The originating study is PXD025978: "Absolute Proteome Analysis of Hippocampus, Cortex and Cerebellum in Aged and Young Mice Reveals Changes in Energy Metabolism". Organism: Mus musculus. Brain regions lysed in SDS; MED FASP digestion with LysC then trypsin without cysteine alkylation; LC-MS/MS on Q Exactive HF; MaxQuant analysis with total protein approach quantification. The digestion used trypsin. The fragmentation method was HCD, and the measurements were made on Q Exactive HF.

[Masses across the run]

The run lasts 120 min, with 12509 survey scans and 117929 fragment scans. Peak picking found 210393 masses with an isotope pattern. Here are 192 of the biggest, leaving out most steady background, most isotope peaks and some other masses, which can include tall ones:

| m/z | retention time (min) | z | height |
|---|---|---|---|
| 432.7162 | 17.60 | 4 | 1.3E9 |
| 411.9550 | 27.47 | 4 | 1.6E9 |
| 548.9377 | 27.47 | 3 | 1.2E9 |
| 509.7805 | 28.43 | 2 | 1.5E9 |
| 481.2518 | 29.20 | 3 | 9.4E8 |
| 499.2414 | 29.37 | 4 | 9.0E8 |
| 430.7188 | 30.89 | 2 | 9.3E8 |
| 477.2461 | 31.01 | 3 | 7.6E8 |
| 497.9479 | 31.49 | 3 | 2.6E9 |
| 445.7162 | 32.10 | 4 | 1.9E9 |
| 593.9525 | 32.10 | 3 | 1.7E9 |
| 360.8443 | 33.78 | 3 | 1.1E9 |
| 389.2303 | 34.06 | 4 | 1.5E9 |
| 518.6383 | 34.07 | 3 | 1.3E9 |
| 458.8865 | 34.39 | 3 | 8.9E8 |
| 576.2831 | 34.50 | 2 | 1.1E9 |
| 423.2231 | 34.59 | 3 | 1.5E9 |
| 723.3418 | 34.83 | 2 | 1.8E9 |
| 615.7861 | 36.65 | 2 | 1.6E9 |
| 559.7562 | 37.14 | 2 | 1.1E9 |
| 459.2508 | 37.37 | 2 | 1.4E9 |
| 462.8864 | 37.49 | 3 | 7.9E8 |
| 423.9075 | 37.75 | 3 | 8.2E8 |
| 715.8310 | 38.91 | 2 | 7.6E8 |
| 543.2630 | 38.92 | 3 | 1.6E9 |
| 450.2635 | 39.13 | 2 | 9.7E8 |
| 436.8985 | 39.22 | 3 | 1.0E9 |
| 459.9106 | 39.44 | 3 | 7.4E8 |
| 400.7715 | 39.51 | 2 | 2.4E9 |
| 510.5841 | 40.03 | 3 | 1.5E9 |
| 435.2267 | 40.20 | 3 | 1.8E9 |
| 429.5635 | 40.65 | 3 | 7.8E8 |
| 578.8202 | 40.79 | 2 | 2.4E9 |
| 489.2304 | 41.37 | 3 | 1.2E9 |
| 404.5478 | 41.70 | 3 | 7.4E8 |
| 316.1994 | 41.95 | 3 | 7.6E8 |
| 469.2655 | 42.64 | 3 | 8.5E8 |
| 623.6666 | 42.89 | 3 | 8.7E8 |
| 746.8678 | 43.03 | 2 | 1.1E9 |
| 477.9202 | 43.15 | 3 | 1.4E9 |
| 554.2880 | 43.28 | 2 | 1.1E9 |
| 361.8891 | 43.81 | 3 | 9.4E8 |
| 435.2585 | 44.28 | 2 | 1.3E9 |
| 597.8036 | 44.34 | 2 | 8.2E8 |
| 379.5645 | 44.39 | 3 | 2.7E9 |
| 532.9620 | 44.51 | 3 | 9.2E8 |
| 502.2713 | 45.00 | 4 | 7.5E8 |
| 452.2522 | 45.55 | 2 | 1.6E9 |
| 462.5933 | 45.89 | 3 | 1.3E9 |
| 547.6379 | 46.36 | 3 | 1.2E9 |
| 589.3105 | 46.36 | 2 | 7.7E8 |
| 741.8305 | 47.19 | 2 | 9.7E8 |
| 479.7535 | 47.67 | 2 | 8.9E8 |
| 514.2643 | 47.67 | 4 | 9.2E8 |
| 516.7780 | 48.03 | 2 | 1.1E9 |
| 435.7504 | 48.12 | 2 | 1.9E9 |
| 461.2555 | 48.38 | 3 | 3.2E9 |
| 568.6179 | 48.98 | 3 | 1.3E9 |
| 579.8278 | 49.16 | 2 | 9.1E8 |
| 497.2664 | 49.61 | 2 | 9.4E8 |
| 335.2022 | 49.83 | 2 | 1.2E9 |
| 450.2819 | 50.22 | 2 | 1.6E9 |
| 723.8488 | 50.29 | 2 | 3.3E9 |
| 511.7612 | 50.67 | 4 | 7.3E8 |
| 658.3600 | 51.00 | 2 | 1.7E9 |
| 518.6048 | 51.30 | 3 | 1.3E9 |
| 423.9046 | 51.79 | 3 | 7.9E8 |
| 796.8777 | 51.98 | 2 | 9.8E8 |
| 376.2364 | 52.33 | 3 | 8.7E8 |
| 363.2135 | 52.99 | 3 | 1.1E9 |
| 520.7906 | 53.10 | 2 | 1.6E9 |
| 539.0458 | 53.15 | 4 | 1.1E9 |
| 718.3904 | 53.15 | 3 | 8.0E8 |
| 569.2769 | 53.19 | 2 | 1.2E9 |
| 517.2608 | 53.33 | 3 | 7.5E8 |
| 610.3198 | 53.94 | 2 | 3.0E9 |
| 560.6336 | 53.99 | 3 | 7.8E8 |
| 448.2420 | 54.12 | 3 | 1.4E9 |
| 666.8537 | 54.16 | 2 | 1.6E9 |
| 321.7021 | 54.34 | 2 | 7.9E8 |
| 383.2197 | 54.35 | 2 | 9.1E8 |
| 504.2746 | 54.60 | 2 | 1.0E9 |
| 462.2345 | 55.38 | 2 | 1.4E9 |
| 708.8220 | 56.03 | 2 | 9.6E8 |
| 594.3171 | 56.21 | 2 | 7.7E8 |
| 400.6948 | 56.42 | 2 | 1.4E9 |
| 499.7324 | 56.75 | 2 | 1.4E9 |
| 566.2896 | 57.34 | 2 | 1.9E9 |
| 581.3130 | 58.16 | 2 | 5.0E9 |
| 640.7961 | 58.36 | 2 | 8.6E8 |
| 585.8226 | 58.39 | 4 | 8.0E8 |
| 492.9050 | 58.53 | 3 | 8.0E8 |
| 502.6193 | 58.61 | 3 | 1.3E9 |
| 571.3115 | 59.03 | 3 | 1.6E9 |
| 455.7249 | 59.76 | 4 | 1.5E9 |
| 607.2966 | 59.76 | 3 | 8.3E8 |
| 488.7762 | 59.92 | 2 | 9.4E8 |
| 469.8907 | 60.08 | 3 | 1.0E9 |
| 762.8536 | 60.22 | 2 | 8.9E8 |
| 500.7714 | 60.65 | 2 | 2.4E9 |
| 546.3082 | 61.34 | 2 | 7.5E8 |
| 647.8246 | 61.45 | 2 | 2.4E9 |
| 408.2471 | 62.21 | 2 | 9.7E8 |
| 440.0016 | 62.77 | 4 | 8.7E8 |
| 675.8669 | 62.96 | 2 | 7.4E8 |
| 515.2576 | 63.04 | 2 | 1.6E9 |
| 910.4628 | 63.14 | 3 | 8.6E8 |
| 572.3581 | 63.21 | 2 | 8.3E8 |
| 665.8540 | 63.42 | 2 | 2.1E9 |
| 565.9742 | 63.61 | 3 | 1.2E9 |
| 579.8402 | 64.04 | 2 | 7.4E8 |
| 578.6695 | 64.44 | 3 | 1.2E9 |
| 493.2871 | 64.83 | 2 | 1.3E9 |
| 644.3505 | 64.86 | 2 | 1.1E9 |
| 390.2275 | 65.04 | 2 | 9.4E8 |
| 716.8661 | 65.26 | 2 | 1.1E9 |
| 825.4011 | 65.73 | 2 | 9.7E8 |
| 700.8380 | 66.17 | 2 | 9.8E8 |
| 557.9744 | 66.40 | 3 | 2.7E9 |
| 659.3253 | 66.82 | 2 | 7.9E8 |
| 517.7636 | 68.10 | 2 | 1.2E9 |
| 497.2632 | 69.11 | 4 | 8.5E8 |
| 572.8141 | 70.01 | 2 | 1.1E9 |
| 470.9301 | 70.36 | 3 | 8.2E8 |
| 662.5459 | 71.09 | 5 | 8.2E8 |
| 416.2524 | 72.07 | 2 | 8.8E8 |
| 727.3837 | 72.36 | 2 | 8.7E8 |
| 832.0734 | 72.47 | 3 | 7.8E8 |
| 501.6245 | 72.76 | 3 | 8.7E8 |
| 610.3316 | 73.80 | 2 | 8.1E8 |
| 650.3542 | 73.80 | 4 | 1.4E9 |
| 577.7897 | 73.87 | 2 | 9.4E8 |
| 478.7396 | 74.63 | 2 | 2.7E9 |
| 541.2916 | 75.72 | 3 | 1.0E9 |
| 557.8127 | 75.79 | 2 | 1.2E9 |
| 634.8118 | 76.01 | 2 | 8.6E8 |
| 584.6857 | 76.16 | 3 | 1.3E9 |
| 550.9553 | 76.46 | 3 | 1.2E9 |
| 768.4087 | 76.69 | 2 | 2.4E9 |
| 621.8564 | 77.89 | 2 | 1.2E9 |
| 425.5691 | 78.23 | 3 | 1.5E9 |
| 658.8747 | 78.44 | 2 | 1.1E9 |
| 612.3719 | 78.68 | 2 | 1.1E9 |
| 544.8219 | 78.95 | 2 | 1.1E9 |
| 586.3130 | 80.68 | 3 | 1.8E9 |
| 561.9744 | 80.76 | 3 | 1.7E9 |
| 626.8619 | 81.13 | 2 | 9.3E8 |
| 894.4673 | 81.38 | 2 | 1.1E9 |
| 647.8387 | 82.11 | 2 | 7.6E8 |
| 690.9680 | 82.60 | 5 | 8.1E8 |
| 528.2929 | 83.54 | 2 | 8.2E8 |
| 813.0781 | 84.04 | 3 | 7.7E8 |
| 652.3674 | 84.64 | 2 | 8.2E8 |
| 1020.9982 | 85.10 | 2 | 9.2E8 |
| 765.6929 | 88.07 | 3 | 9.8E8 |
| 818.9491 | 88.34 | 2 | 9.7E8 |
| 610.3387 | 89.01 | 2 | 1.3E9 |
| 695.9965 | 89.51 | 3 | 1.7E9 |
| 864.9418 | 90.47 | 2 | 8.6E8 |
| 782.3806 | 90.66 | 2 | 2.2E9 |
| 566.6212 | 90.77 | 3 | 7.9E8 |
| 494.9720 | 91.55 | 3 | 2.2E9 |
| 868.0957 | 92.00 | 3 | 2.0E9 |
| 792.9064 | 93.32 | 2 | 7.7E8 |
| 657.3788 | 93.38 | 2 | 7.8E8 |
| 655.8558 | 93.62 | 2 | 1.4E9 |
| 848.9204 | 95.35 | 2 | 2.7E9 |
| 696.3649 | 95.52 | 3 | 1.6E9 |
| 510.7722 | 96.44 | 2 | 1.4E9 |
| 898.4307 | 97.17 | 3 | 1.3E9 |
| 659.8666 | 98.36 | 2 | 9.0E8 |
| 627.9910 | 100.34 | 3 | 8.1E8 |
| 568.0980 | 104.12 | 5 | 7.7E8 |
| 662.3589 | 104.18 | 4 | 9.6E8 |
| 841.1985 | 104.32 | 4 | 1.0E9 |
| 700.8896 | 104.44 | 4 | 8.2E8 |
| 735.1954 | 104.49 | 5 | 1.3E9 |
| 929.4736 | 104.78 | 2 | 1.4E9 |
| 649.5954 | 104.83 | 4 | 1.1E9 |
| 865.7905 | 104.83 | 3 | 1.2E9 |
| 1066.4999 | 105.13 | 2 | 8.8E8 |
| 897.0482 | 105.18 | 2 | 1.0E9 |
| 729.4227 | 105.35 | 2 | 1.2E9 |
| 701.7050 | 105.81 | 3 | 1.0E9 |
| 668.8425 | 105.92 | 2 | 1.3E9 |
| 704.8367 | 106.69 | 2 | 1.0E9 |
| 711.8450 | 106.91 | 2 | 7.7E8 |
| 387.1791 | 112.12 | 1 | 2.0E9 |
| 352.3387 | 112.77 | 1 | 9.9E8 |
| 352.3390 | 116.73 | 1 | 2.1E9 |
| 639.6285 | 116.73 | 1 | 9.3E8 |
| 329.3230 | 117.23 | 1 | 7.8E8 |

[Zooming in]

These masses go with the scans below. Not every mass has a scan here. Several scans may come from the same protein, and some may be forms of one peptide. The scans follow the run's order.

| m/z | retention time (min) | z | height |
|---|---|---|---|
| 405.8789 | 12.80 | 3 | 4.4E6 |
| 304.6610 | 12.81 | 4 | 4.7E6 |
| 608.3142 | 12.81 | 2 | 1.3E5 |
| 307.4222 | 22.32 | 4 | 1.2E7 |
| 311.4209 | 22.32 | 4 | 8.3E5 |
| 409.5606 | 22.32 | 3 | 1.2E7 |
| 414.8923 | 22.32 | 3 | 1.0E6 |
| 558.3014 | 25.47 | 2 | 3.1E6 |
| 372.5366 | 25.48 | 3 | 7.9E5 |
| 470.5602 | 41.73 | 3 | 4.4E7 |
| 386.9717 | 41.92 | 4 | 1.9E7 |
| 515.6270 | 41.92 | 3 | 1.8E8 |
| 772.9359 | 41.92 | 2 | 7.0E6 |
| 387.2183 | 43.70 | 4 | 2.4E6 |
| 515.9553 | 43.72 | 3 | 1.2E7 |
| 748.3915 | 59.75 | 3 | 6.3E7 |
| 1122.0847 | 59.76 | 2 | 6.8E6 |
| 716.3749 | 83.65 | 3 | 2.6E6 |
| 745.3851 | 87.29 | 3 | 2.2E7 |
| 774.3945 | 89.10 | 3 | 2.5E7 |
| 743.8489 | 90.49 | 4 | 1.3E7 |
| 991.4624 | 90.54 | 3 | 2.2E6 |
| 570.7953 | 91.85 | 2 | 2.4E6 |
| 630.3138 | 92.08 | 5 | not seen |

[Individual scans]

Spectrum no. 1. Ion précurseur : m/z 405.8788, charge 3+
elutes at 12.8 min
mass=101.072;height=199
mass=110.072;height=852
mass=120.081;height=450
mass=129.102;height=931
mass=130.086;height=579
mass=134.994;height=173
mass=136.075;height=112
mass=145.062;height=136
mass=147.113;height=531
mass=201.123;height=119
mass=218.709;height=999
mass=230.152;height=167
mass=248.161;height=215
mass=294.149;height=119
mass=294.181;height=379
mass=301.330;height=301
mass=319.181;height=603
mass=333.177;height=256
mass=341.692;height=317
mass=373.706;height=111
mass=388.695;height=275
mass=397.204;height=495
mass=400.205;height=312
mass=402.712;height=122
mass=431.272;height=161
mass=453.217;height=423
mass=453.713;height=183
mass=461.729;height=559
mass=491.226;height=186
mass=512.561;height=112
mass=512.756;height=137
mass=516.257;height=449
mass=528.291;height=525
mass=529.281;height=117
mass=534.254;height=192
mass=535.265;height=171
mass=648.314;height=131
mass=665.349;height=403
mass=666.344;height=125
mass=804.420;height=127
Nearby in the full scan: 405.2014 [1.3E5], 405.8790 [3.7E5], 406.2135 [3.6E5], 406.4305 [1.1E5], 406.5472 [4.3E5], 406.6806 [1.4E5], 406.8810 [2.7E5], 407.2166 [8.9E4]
Peak labels: y1 = 147.113, y2 = 294.181, b2 = 145.062, b5 = 528.291, b6 = 665.349, b6^2 = 333.177, b7^2 = 397.204, b8^2 = 461.729, b9^2 = 535.265, y1-H2O = 129.102, y1-NH3 = 130.086, y4-NH3 = 534.254, b6-NH3 = 648.314, b7-NH3^2 = 388.695, b8-NH3^2 = 453.217, p-NH3^3 = 400.205, imm(Q) = 101.072, imm(H) = 110.072, imm(F) = 120.081
Proposed peptides:
- SGRLNHQEFK (confidence 99%)
From: Spectrin alpha chain, non-erythrocytic 1 (Sptan1, P16546)

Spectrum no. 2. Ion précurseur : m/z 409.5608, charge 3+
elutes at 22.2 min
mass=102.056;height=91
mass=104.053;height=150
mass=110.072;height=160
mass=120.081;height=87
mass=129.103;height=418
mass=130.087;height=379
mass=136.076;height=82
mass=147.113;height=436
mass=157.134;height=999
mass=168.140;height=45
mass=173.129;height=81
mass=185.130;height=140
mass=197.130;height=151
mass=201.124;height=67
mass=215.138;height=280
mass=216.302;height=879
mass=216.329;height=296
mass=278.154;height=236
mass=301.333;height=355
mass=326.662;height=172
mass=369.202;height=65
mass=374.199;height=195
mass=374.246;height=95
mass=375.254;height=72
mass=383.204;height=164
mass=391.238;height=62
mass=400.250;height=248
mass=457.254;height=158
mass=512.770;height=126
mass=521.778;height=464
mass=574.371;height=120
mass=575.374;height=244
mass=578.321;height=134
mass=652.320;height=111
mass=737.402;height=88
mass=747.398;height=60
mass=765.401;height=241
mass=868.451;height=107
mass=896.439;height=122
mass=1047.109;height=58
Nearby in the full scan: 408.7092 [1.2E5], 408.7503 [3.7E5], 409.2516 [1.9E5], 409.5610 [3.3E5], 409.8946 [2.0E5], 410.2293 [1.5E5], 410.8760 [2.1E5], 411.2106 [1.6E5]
Peak labels: y1 = 147.113, y2 = 278.154, y3 = 391.238, y8^2 = 457.254, y9^2 = 521.778, y10^2 = 578.321, b2 = 185.130, y1-H2O = 129.103, y1-NH3 = 130.087, y9-H2O^2 = 512.770, a2 = 157.134, internal SL-CO = 173.129, internal SL = 201.124, imm(E) = 102.056, imm(M) = 104.053, imm(H) = 110.072
Proposed peptides:
- AIEARHASLMK (confidence 98%)
From: Spectrin alpha chain, non-erythrocytic 1 (Sptan1, P16546)

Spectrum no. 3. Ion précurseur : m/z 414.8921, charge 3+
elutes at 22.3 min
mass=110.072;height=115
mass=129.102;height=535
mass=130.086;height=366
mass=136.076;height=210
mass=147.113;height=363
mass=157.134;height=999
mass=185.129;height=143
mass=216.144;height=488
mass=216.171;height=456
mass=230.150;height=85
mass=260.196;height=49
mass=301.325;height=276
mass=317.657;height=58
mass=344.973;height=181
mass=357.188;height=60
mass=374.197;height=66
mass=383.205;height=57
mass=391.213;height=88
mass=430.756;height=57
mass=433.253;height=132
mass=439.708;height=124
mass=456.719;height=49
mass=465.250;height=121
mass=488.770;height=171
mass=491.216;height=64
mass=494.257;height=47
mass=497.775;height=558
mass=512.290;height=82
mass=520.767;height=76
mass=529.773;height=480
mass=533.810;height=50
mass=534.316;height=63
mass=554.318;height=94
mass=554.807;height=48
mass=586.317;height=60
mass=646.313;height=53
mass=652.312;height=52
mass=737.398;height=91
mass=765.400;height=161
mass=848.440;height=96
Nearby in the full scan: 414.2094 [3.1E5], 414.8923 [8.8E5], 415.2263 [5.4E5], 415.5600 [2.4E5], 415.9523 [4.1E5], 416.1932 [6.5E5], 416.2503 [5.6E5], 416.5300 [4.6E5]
Compared with scan 2, the neutral mass is about 15.99 Da heavier. Shared peaks include scan 2's b2 and y1. Moved by the same mass, divided by the ion's charge: that scan's y8^2 to 465.250, y9^2 to 529.773, y10^2 to 586.317.
Peak labels: y1 = 147.113, y4 = 494.257, y8^2 = 465.250, y9^2 = 529.773, y10^2 = 586.317, y10^3 = 391.213, b2 = 185.129, y1-H2O = 129.102, y1-NH3 = 130.086, y2-CH4SO = 230.150, y8-CH4SO^2 = 433.253, y9-CH4SO^2 = 497.775, y9-H2O^2 = 520.767, y10-CH4SO^2 = 554.318, a2 = 157.134, internal EAR = 357.188, imm(H) = 110.072
Proposed peptides:
- AIEARHASLM[Oxidation]K (confidence 98%)
From: Spectrin alpha chain, non-erythrocytic 1 (Sptan1, P16546)

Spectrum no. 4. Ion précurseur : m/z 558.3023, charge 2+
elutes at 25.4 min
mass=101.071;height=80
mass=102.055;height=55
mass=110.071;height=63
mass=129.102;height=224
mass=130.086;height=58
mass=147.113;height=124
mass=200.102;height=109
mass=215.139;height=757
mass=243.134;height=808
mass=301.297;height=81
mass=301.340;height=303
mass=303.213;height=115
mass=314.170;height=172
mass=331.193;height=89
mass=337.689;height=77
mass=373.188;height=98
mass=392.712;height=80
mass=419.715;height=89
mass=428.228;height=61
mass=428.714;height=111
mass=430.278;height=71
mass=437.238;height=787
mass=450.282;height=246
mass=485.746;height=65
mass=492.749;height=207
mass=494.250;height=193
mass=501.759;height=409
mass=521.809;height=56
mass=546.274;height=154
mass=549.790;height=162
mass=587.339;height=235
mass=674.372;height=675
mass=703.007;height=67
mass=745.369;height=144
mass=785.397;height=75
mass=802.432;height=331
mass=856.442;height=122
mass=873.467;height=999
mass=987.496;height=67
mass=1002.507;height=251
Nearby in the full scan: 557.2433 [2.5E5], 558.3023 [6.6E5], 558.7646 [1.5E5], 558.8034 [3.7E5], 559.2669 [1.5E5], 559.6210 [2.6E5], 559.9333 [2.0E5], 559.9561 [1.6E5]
Peak labels: y1 = 147.113, y2 = 303.213, y3 = 450.282, y4 = 587.339, y5 = 674.372, y5^2 = 337.689, y6 = 802.432, y7 = 873.467, y7^2 = 437.238, y8 = 1002.507, y8^2 = 501.759, b2 = 243.134, b3 = 314.170, y1-H2O = 129.102, y1-NH3 = 130.086, y6-NH3 = 785.397, y6-H2O^2 = 392.712, y7-NH3 = 856.442, y7-H2O^2 = 428.228, y8-H2O^2 = 492.749, a2 = 215.139, p-NH3^2 = 549.790, internal AQ = 200.102, imm(Q) = 101.071, imm(E) = 102.055, imm(H) = 110.071
Proposed peptides:
- LEAQSHFRK (confidence 99%)
From: Spectrin alpha chain, non-erythrocytic 1 (Sptan1, P16546)

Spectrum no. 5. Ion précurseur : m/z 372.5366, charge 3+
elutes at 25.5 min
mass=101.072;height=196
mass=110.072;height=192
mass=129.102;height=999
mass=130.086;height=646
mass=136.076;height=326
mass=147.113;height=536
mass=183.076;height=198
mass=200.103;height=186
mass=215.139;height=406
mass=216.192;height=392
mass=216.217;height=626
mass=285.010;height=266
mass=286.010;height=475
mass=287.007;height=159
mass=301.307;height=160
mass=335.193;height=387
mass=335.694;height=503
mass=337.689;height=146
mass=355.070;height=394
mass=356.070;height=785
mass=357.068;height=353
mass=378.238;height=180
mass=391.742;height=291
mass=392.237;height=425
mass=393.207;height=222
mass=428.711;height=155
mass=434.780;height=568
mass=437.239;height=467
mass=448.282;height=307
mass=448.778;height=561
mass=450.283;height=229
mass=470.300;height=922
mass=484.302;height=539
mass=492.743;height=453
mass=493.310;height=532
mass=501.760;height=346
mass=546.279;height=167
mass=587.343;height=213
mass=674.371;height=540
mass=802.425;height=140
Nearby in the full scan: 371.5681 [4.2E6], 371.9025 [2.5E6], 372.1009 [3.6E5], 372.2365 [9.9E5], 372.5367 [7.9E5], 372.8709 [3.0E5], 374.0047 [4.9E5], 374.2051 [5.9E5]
The same neutral mass as scan 4, in a different charge state and at about the same time. Shared peaks include scan 4's y1, y3, y4, y5, y5^2, y6, y7^2 and y8^2.
Peak labels: y1 = 147.113, y3 = 450.283, y4 = 587.343, y5 = 674.371, y5^2 = 337.689, y6 = 802.425, y7^2 = 437.239, y8^2 = 501.760, y1-H2O = 129.102, y1-NH3 = 130.086, y6-NH3^2 = 393.207, a2 = 215.139, imm(Q) = 101.072, imm(H) = 110.072
Proposed peptides:
- LEAQSHFRK (confidence 99%)
From: Spectrin alpha chain, non-erythrocytic 1 (Sptan1, P16546)

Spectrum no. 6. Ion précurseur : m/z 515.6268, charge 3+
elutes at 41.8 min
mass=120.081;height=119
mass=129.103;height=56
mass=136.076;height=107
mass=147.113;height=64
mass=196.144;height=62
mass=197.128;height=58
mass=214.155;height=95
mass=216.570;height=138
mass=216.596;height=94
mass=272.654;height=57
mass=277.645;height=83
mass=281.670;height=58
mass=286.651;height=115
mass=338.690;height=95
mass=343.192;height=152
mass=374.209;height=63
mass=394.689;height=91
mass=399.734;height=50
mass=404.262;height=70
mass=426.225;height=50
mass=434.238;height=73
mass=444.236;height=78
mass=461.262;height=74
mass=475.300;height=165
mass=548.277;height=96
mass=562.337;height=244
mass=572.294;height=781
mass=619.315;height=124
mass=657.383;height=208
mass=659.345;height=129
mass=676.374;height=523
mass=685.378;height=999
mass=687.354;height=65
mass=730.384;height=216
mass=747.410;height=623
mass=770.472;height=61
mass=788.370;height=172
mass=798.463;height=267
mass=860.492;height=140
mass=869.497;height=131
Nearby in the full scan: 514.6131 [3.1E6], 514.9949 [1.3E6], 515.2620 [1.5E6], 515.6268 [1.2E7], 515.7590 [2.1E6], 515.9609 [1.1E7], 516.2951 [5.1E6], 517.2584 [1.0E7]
Peak labels: y1 = 147.113, y3 = 404.262, y4 = 475.300, y5 = 562.337, y5^2 = 281.670, y6 = 676.374, y6^2 = 338.690, y7 = 747.410, y7^2 = 374.209, y8 = 860.492, b3 = 444.236, b4 = 572.294, b4^2 = 286.651, b5 = 685.378, b6 = 798.463, b6^2 = 399.734, b7 = 869.497, y1-H2O = 129.103, y6-NH3 = 659.345, y7-NH3 = 730.384, b3-H2O = 426.225, b4-H2O^2 = 277.645, a5 = 657.383, a6 = 770.472
Proposed peptides:
- RWTQLLANSATRK (confidence 99%)
From: Spectrin alpha chain, non-erythrocytic 1 (Sptan1, P16546)

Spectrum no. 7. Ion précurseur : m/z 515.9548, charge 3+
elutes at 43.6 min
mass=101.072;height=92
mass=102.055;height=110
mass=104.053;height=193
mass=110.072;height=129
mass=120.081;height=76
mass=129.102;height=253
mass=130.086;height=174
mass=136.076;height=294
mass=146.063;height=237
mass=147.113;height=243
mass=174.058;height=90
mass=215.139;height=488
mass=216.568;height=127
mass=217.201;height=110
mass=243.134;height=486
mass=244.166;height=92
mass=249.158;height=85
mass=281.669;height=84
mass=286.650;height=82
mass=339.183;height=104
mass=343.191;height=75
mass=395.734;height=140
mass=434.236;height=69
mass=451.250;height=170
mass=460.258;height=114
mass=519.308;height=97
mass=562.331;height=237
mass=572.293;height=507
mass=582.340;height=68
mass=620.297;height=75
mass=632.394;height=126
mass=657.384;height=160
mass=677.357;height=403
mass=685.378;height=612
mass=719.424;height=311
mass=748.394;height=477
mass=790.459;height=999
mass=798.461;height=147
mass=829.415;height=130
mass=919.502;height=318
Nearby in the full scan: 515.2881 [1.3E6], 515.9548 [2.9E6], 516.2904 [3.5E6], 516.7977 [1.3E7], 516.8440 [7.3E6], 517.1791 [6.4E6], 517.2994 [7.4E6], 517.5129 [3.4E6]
Against scan 6, this peptide measures about 0.98 Da heavier. Recurring here: scan 6's b4, b4^2, b5, b6, y1, y5 and y5^2. Shifted by that mass, divided by the ion's charge: that scan's y6 to 677.357, y6^2 to 339.183, y7 to 748.394.
Peak labels: y1 = 147.113, y5 = 562.331, y5^2 = 281.669, y6 = 677.357, y6^2 = 339.183, y7 = 748.394, b2 = 343.191, b4 = 572.293, b4^2 = 286.650, b5 = 685.378, b6 = 798.461, y1-H2O = 129.102, y1-NH3 = 130.086, a5 = 657.384, imm(Q) = 101.072
Proposed peptides:
- RWTQLLAN[Deamidated]SATRK (confidence 99%)
From: Spectrin alpha chain, non-erythrocytic 1 (Sptan1, P16546)

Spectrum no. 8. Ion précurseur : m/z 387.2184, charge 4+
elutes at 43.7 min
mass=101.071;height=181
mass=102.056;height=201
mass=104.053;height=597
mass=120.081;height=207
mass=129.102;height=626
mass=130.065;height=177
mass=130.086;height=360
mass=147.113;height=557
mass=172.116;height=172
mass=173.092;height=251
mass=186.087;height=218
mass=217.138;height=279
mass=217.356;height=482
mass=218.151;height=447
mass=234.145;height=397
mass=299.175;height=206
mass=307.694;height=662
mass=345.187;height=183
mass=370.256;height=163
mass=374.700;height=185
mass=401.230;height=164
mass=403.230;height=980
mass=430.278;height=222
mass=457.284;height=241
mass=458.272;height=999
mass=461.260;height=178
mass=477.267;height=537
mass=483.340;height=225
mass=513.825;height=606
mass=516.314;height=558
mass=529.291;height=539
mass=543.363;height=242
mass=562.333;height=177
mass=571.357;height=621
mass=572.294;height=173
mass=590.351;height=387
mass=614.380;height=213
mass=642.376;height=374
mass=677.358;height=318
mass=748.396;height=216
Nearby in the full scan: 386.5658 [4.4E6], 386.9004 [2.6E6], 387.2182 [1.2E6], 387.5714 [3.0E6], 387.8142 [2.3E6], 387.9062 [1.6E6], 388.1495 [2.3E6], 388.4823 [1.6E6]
The same neutral mass as scan 7, in a different charge state and at about the same time. Shared peaks include that scan's b4, y1, y5, y6 and y7.
Peak labels: y1 = 147.113, y5 = 562.333, y6 = 677.358, y7 = 748.396, y7^2 = 374.700, b4 = 572.294, y1-H2O = 129.102, y1-NH3 = 130.086, y4-H2O = 457.284, y4-NH3 = 458.272, imm(Q) = 101.071
Proposed peptides:
- RWTQLLAN[Deamidated]SATRK (confidence 85%)
From: Spectrin alpha chain, non-erythrocytic 1 (Sptan1, P16546)

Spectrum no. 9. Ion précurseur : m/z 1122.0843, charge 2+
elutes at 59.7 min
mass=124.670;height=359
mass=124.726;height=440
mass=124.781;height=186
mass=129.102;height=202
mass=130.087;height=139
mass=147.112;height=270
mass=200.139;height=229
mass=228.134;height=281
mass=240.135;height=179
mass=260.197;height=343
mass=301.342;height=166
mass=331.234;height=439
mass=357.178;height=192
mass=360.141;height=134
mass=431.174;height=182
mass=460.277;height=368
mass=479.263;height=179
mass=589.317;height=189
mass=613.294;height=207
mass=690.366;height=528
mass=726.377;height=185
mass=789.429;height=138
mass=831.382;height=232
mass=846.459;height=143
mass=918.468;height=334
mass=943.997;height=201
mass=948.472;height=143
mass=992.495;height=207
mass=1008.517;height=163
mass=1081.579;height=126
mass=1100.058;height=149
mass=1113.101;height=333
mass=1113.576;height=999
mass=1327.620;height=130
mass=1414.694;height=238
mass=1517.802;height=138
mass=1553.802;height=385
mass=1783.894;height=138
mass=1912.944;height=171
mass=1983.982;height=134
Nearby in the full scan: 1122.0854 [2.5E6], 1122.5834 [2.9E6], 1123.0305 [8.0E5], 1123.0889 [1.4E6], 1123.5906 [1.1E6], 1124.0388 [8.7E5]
Peak labels: y1 = 147.112, y2 = 260.197, y3 = 331.234, y4 = 460.277, y5 = 589.317, y6 = 690.366, y7 = 789.429, y8 = 846.459, y14 = 1517.802, y17^2 = 943.997, y18^2 = 1008.517, b2 = 228.134, b3 = 357.178, b5 = 613.294, b6 = 726.377, b9 = 1081.579, b14 = 1553.802, b16 = 1783.894, b17 = 1912.944, b18 = 1983.982, b18^2 = 992.495, y1-H2O = 129.102, y1-NH3 = 130.087, b17-NH3^2 = 948.472, a2 = 200.139, p-NH3^2 = 1113.576, internal TEE = 360.141, internal TEEA = 431.174
Proposed peptides:
- NLEQQIQARNTTGVTEEALK (confidence 99%)
From: Spectrin alpha chain, non-erythrocytic 1 (Sptan1, P16546)

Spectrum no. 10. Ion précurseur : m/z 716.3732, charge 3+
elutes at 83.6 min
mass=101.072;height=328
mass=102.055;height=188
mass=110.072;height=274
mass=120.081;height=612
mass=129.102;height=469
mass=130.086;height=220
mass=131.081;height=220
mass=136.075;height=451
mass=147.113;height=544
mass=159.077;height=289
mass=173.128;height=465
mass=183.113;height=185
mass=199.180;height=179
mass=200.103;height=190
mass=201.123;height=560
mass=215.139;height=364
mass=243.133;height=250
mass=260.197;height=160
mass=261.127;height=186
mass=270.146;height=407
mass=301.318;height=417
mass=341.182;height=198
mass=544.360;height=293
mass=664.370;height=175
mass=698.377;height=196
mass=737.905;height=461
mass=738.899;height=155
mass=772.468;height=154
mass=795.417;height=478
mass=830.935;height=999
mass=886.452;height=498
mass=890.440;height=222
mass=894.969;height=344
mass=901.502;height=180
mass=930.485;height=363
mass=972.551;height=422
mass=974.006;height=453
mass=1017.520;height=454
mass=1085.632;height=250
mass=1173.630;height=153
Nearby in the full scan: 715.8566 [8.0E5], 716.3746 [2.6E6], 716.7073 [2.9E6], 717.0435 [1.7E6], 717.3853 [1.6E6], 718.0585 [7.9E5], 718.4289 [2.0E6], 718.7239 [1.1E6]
Peak labels: y1 = 147.113, y2 = 260.197, y4 = 544.360, y6 = 772.468, y7 = 901.502, y8 = 972.551, y9 = 1085.632, y11^2 = 664.370, y12^2 = 737.905, y13^2 = 795.417, y14^2 = 830.935, y15^2 = 894.969, y16^2 = 930.485, y17^2 = 974.006, y18^2 = 1017.520, b2 = 201.123, y1-H2O = 129.102, y1-NH3 = 130.086, y15-NH3^2 = 886.452, b2-H2O = 183.113, b3-H2O = 270.146, b4-H2O = 341.182, a2 = 173.128, internal SA-CO = 131.081, internal SA = 159.077, internal AQ = 200.103, internal EL-CO = 215.139, internal EL = 243.133, imm(Q) = 101.072, imm(E) = 102.055, imm(F) = 120.081
Proposed peptides:
- LSSAQADFNQLAELDRQIK (confidence 99%)
From: Spectrin alpha chain, non-erythrocytic 1 (Sptan1, P16546)

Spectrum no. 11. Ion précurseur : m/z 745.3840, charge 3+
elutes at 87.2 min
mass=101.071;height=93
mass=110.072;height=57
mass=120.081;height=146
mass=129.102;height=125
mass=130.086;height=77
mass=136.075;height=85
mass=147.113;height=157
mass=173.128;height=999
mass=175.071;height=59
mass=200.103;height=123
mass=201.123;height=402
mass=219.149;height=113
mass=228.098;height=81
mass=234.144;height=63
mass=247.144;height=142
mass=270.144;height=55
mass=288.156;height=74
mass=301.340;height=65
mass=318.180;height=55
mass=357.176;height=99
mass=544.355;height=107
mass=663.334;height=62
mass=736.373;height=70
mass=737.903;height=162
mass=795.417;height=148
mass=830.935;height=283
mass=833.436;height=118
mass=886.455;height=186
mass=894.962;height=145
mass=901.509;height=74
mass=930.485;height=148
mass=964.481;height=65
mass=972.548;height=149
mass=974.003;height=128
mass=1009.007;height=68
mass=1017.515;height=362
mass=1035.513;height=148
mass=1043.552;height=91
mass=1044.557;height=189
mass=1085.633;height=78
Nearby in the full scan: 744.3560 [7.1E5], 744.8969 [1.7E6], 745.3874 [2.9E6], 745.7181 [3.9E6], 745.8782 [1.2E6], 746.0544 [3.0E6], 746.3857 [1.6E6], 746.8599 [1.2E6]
Against scan 10, this peptide measures about 87.03 Da heavier. The peaks in common include scan 10's y9, y12^2, y13^2, y14^2, y15^2, y16^2, y17^2 and y18^2. Shifted by that mass: that scan's b2 to 288.156 (b3 here).
Peak labels: y1 = 147.113, y4 = 544.355, y7 = 901.509, y8 = 972.548, y9 = 1085.633, y12^2 = 737.903, y13^2 = 795.417, y14^2 = 830.935, y15^2 = 894.962, y16^2 = 930.485, y17^2 = 974.003, y18^2 = 1017.515, b2 = 201.123, b3 = 288.156, y1-H2O = 129.102, y1-NH3 = 130.086, y15-NH3^2 = 886.455, y18-NH3^2 = 1009.007, b3-H2O = 270.144, b4-H2O = 357.176, b19-H2O^2 = 1035.513, a2 = 173.128, internal SS = 175.071, internal AQ = 200.103, imm(Q) = 101.071, imm(F) = 120.081
Proposed peptides:
- SLSSAQADFNQLAELDRQIK (confidence 99%)
From: Spectrin alpha chain, non-erythrocytic 1 (Sptan1, P16546)

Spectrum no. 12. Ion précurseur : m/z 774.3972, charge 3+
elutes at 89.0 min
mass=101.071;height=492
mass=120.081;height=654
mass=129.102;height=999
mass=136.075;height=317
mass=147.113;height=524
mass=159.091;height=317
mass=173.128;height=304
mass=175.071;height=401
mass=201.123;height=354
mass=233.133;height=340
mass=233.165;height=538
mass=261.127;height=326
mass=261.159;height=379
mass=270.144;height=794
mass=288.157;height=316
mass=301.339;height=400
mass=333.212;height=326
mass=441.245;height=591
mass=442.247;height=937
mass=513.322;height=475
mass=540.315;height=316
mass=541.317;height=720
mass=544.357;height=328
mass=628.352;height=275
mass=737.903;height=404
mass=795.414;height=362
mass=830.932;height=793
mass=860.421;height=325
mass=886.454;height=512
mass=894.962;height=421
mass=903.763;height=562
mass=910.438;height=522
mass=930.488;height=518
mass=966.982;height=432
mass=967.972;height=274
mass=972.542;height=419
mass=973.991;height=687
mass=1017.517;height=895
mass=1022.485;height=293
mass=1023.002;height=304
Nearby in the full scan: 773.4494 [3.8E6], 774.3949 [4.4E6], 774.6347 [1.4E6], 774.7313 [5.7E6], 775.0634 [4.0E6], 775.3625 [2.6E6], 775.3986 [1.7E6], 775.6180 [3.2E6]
Compared with scan 11, this peptide measures about 87.04 Da heavier. The peaks in common include that scan's y8, y12^2, y13^2, y14^2, y15^2, y16^2, y17^2 and y18^2. Moved by the same mass: that scan's b2 to 288.157 (b3 here).
Peak labels: y1 = 147.113, y4 = 544.357, y8 = 972.542, y12^2 = 737.903, y13^2 = 795.414, y14^2 = 830.932, y15^2 = 894.962, y16^2 = 930.488, y17^2 = 973.991, y18^2 = 1017.517, b2 = 175.071, b3 = 288.157, y1-H2O = 129.102, y7-H2O^2 = 442.247, y15-NH3^2 = 886.454, b3-H2O = 270.144, b19-H2O^2 = 1022.485, internal SL-CO = 173.128, internal SL = 201.123, imm(Q) = 101.071, imm(F) = 120.081
Proposed peptides:
- SSLSSAQADFNQLAELDRQIK (confidence 99%)
From: Spectrin alpha chain, non-erythrocytic 1 (Sptan1, P16546)

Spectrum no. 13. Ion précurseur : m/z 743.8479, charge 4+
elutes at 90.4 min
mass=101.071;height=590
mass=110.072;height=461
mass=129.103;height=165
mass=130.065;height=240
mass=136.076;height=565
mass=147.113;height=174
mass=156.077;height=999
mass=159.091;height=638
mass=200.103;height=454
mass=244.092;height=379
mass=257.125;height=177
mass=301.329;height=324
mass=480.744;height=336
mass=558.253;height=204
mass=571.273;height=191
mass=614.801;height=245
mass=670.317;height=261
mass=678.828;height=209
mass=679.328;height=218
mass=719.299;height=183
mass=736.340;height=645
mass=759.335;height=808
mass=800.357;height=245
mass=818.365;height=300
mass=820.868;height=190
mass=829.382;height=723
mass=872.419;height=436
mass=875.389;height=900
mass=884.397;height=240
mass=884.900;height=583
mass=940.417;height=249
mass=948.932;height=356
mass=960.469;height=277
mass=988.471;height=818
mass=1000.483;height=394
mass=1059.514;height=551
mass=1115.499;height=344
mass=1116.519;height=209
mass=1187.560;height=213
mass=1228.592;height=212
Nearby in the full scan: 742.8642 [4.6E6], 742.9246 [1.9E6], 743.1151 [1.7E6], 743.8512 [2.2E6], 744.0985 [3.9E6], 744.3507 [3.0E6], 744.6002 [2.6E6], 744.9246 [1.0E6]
Peak labels: y1 = 156.077, y4 = 571.273, y6 = 759.335, y7 = 872.419, y8 = 1000.483, y9 = 1115.499, y9^2 = 558.253, y10 = 1228.592, y10^2 = 614.801, y11^2 = 678.828, y12^2 = 736.340, y13^2 = 829.382, b6 = 719.299, b7 = 818.365, b8 = 875.389, b9 = 988.471, b10 = 1059.514, b11 = 1187.560, y11-NH3^2 = 670.317, y13-NH3^2 = 820.868, y14-H2O^2 = 884.397, y14-NH3^2 = 884.900, y15-NH3^2 = 948.932, b7-H2O = 800.357, internal AQ = 200.103, internal DQ = 244.092, internal QQ = 257.125, imm(Q) = 101.071, imm(H) = 110.072, imm(Y) = 136.076, imm(W) = 159.091, y11^2+i = 679.328
Proposed peptides:
- YTEHSTVGLAQQWDQLDQLGMRMQH (confidence 99%)
From: Spectrin alpha chain, non-erythrocytic 1 (Sptan1, P16546)

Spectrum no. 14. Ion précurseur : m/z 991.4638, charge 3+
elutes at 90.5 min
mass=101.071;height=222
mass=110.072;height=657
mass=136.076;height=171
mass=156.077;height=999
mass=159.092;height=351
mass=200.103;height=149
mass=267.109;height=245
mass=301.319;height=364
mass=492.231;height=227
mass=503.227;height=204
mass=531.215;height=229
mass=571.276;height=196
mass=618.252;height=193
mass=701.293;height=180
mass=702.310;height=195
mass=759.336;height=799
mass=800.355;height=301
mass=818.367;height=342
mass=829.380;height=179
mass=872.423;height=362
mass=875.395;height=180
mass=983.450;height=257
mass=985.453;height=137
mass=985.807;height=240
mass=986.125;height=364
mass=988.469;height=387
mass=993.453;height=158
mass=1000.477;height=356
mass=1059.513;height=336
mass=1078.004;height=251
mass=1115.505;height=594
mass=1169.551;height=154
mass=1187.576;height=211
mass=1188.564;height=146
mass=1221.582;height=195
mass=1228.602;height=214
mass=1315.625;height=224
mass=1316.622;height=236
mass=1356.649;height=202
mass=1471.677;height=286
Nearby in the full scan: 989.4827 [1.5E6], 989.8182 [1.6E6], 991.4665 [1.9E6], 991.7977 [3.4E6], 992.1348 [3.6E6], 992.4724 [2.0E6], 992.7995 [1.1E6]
Same neutral mass as scan 13, in a different charge state and at about the same time. The peaks in common include that scan's y1, y4, y6, y7, y8, y9, y10 and y13^2.
Peak labels: y1 = 156.077, y4 = 571.276, y5 = 702.310, y6 = 759.336, y7 = 872.423, y8 = 1000.477, y9 = 1115.505, y10 = 1228.602, y11 = 1356.649, y12 = 1471.677, y13^2 = 829.380, y18^2 = 1078.004, y21^2 = 1221.582, b4 = 531.215, b5 = 618.252, b7 = 818.367, b8 = 875.395, b9 = 988.469, b10 = 1059.513, b11 = 1187.576, b12 = 1315.625, y2-NH3 = 267.109, y8-NH3 = 983.450, y8-NH3^2 = 492.231, b6-H2O = 701.293, b7-H2O = 800.355, b11-H2O = 1169.551, a4 = 503.227, p-H2O^3 = 985.453, internal AQ = 200.103, imm(Q) = 101.071, imm(H) = 110.072, imm(Y) = 136.076, imm(W) = 159.092, b12+i = 1316.622
Proposed peptides:
- YTEHSTVGLAQQWDQLDQLGMRMQH (confidence 99%)
From: Spectrin alpha chain, non-erythrocytic 1 (Sptan1, P16546)

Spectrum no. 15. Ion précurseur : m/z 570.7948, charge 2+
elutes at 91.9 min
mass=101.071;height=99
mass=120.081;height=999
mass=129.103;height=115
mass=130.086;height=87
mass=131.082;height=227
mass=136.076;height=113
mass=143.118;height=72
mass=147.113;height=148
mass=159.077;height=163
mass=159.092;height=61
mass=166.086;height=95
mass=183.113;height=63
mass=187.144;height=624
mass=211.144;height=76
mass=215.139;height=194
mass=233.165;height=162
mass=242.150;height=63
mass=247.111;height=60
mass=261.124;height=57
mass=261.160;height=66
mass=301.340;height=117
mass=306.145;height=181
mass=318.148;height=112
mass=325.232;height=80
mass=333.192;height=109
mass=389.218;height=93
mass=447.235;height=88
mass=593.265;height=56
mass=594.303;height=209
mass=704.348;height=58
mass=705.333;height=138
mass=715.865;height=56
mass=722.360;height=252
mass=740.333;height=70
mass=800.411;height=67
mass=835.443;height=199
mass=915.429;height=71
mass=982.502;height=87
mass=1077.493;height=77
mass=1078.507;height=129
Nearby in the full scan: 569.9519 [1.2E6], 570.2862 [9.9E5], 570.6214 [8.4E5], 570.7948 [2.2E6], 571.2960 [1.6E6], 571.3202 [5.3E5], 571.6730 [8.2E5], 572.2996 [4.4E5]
Peak labels: y1 = 147.113, y2 = 333.192, y3 = 447.235, y4 = 594.303, y5 = 722.360, y6 = 835.443, b2 = 159.077, b3 = 306.145, y1-H2O = 129.103, y1-NH3 = 130.086, y5-NH3 = 705.333, a2 = 131.082, internal FL-CO = 233.165, internal LQ = 242.150, internal FL = 261.160, internal FLQ = 389.218, imm(Q) = 101.071, imm(F) = 120.081, imm(W) = 159.092
Proposed peptides:
- SAFLQFNWK (confidence 99%)
From: Spectrin alpha chain, non-erythrocytic 1 (Sptan1, P16546)

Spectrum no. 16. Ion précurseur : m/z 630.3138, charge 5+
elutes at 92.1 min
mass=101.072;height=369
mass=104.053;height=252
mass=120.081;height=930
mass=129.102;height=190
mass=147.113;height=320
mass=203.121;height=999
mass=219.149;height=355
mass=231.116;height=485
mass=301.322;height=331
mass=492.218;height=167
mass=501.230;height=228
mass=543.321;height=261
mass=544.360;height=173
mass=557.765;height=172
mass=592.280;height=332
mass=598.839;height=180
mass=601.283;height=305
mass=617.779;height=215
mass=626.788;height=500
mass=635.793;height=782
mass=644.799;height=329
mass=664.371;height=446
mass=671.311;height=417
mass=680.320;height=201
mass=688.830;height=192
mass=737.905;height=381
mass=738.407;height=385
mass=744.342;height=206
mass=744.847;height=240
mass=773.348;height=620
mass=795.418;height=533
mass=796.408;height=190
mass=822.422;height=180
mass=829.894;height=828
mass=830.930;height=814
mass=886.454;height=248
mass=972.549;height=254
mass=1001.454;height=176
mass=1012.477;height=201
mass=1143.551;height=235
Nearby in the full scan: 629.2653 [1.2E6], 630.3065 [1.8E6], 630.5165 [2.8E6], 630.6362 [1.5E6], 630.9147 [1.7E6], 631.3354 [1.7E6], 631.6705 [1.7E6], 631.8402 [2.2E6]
Against scan 12, this peptide measures about 826.36 Da heavier. Shared peaks include that scan's y1, y4, y8, y12^2, y13^2 and y14^2. Shifted by that mass: that scan's b2 to 1001.454 (b9 here).
Peak labels: y1 = 147.113, y4 = 544.360, y8 = 972.549, y9^2 = 543.321, y11^2 = 664.371, y12^2 = 737.905, y13^2 = 795.418, y14^2 = 830.930, b9 = 1001.454, b9^2 = 501.230, b10^2 = 557.765, b11^2 = 601.283, b12^2 = 644.799, b13^2 = 680.320, b14^2 = 744.342, y1-H2O = 129.102, y10-NH3^2 = 598.839, y14-NH3^2 = 822.422, y15-NH3^2 = 886.454, b9-H2O^2 = 492.218, b11-H2O^2 = 592.280, b12-H2O^2 = 635.793, b13-H2O^2 = 671.311, imm(Q) = 101.072, imm(F) = 120.081, y12^2+i = 738.407, b14^2+i = 744.847
Proposed peptides:
- EAHDAFRSSLSSAQADFNQLAELDRQIK (confidence 90%)
From: Spectrin alpha chain, non-erythrocytic 1 (Sptan1, P16546)

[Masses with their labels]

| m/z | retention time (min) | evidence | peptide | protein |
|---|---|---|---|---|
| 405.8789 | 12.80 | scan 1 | SGRLNHQEFK | Sptan1 |
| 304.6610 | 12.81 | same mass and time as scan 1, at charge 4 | SGRLNHQEFK | Sptan1 |
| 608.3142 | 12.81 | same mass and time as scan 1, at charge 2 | SGRLNHQEFK | Sptan1 |
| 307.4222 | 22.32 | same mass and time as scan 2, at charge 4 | AIEARHASLMK | Sptan1 |
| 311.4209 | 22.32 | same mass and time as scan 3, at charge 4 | AIEARHASLM[Oxidation]K | Sptan1 |
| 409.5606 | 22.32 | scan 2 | AIEARHASLMK | Sptan1 |
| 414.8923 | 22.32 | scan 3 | AIEARHASLM[Oxidation]K | Sptan1 |
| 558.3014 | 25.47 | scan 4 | LEAQSHFRK | Sptan1 |
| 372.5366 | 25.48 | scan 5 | LEAQSHFRK | Sptan1 |
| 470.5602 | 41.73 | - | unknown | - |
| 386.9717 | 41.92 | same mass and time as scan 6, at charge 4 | RWTQLLANSATRK | Sptan1 |
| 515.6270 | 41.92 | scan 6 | RWTQLLANSATRK | Sptan1 |
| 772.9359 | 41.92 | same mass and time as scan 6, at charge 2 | RWTQLLANSATRK | Sptan1 |
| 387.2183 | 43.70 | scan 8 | RWTQLLAN[Deamidated]SATRK | Sptan1 |
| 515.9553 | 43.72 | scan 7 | RWTQLLAN[Deamidated]SATRK | Sptan1 |
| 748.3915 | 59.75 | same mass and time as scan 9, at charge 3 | NLEQQIQARNTTGVTEEALK | Sptan1 |
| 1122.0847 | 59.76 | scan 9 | NLEQQIQARNTTGVTEEALK | Sptan1 |
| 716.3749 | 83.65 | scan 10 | LSSAQADFNQLAELDRQIK | Sptan1 |
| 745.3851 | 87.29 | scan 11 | SLSSAQADFNQLAELDRQIK | Sptan1 |
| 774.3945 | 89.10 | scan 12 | SSLSSAQADFNQLAELDRQIK | Sptan1 |
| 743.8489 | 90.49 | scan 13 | YTEHSTVGLAQQWDQLDQLGMRMQH | Sptan1 |
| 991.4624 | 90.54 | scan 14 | YTEHSTVGLAQQWDQLDQLGMRMQH | Sptan1 |
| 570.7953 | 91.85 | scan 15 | SAFLQFNWK | Sptan1 |
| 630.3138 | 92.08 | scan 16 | EAHDAFRSSLSSAQADFNQLAELDRQIK | Sptan1 |

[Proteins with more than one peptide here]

- Scans 1, 2, 3, 4, 5, 6, 7, 8, 9, 10, 11, 12, 13, 14, 15 and 16: 11 peptides of Spectrin alpha chain, non-erythrocytic 1 (Sptan1, P16546). These scans cover residues 1976-1984, 2053-2076, 2080-2088, 2131-2158, 2282-2326 and 2340-2349 of its 2472 residues.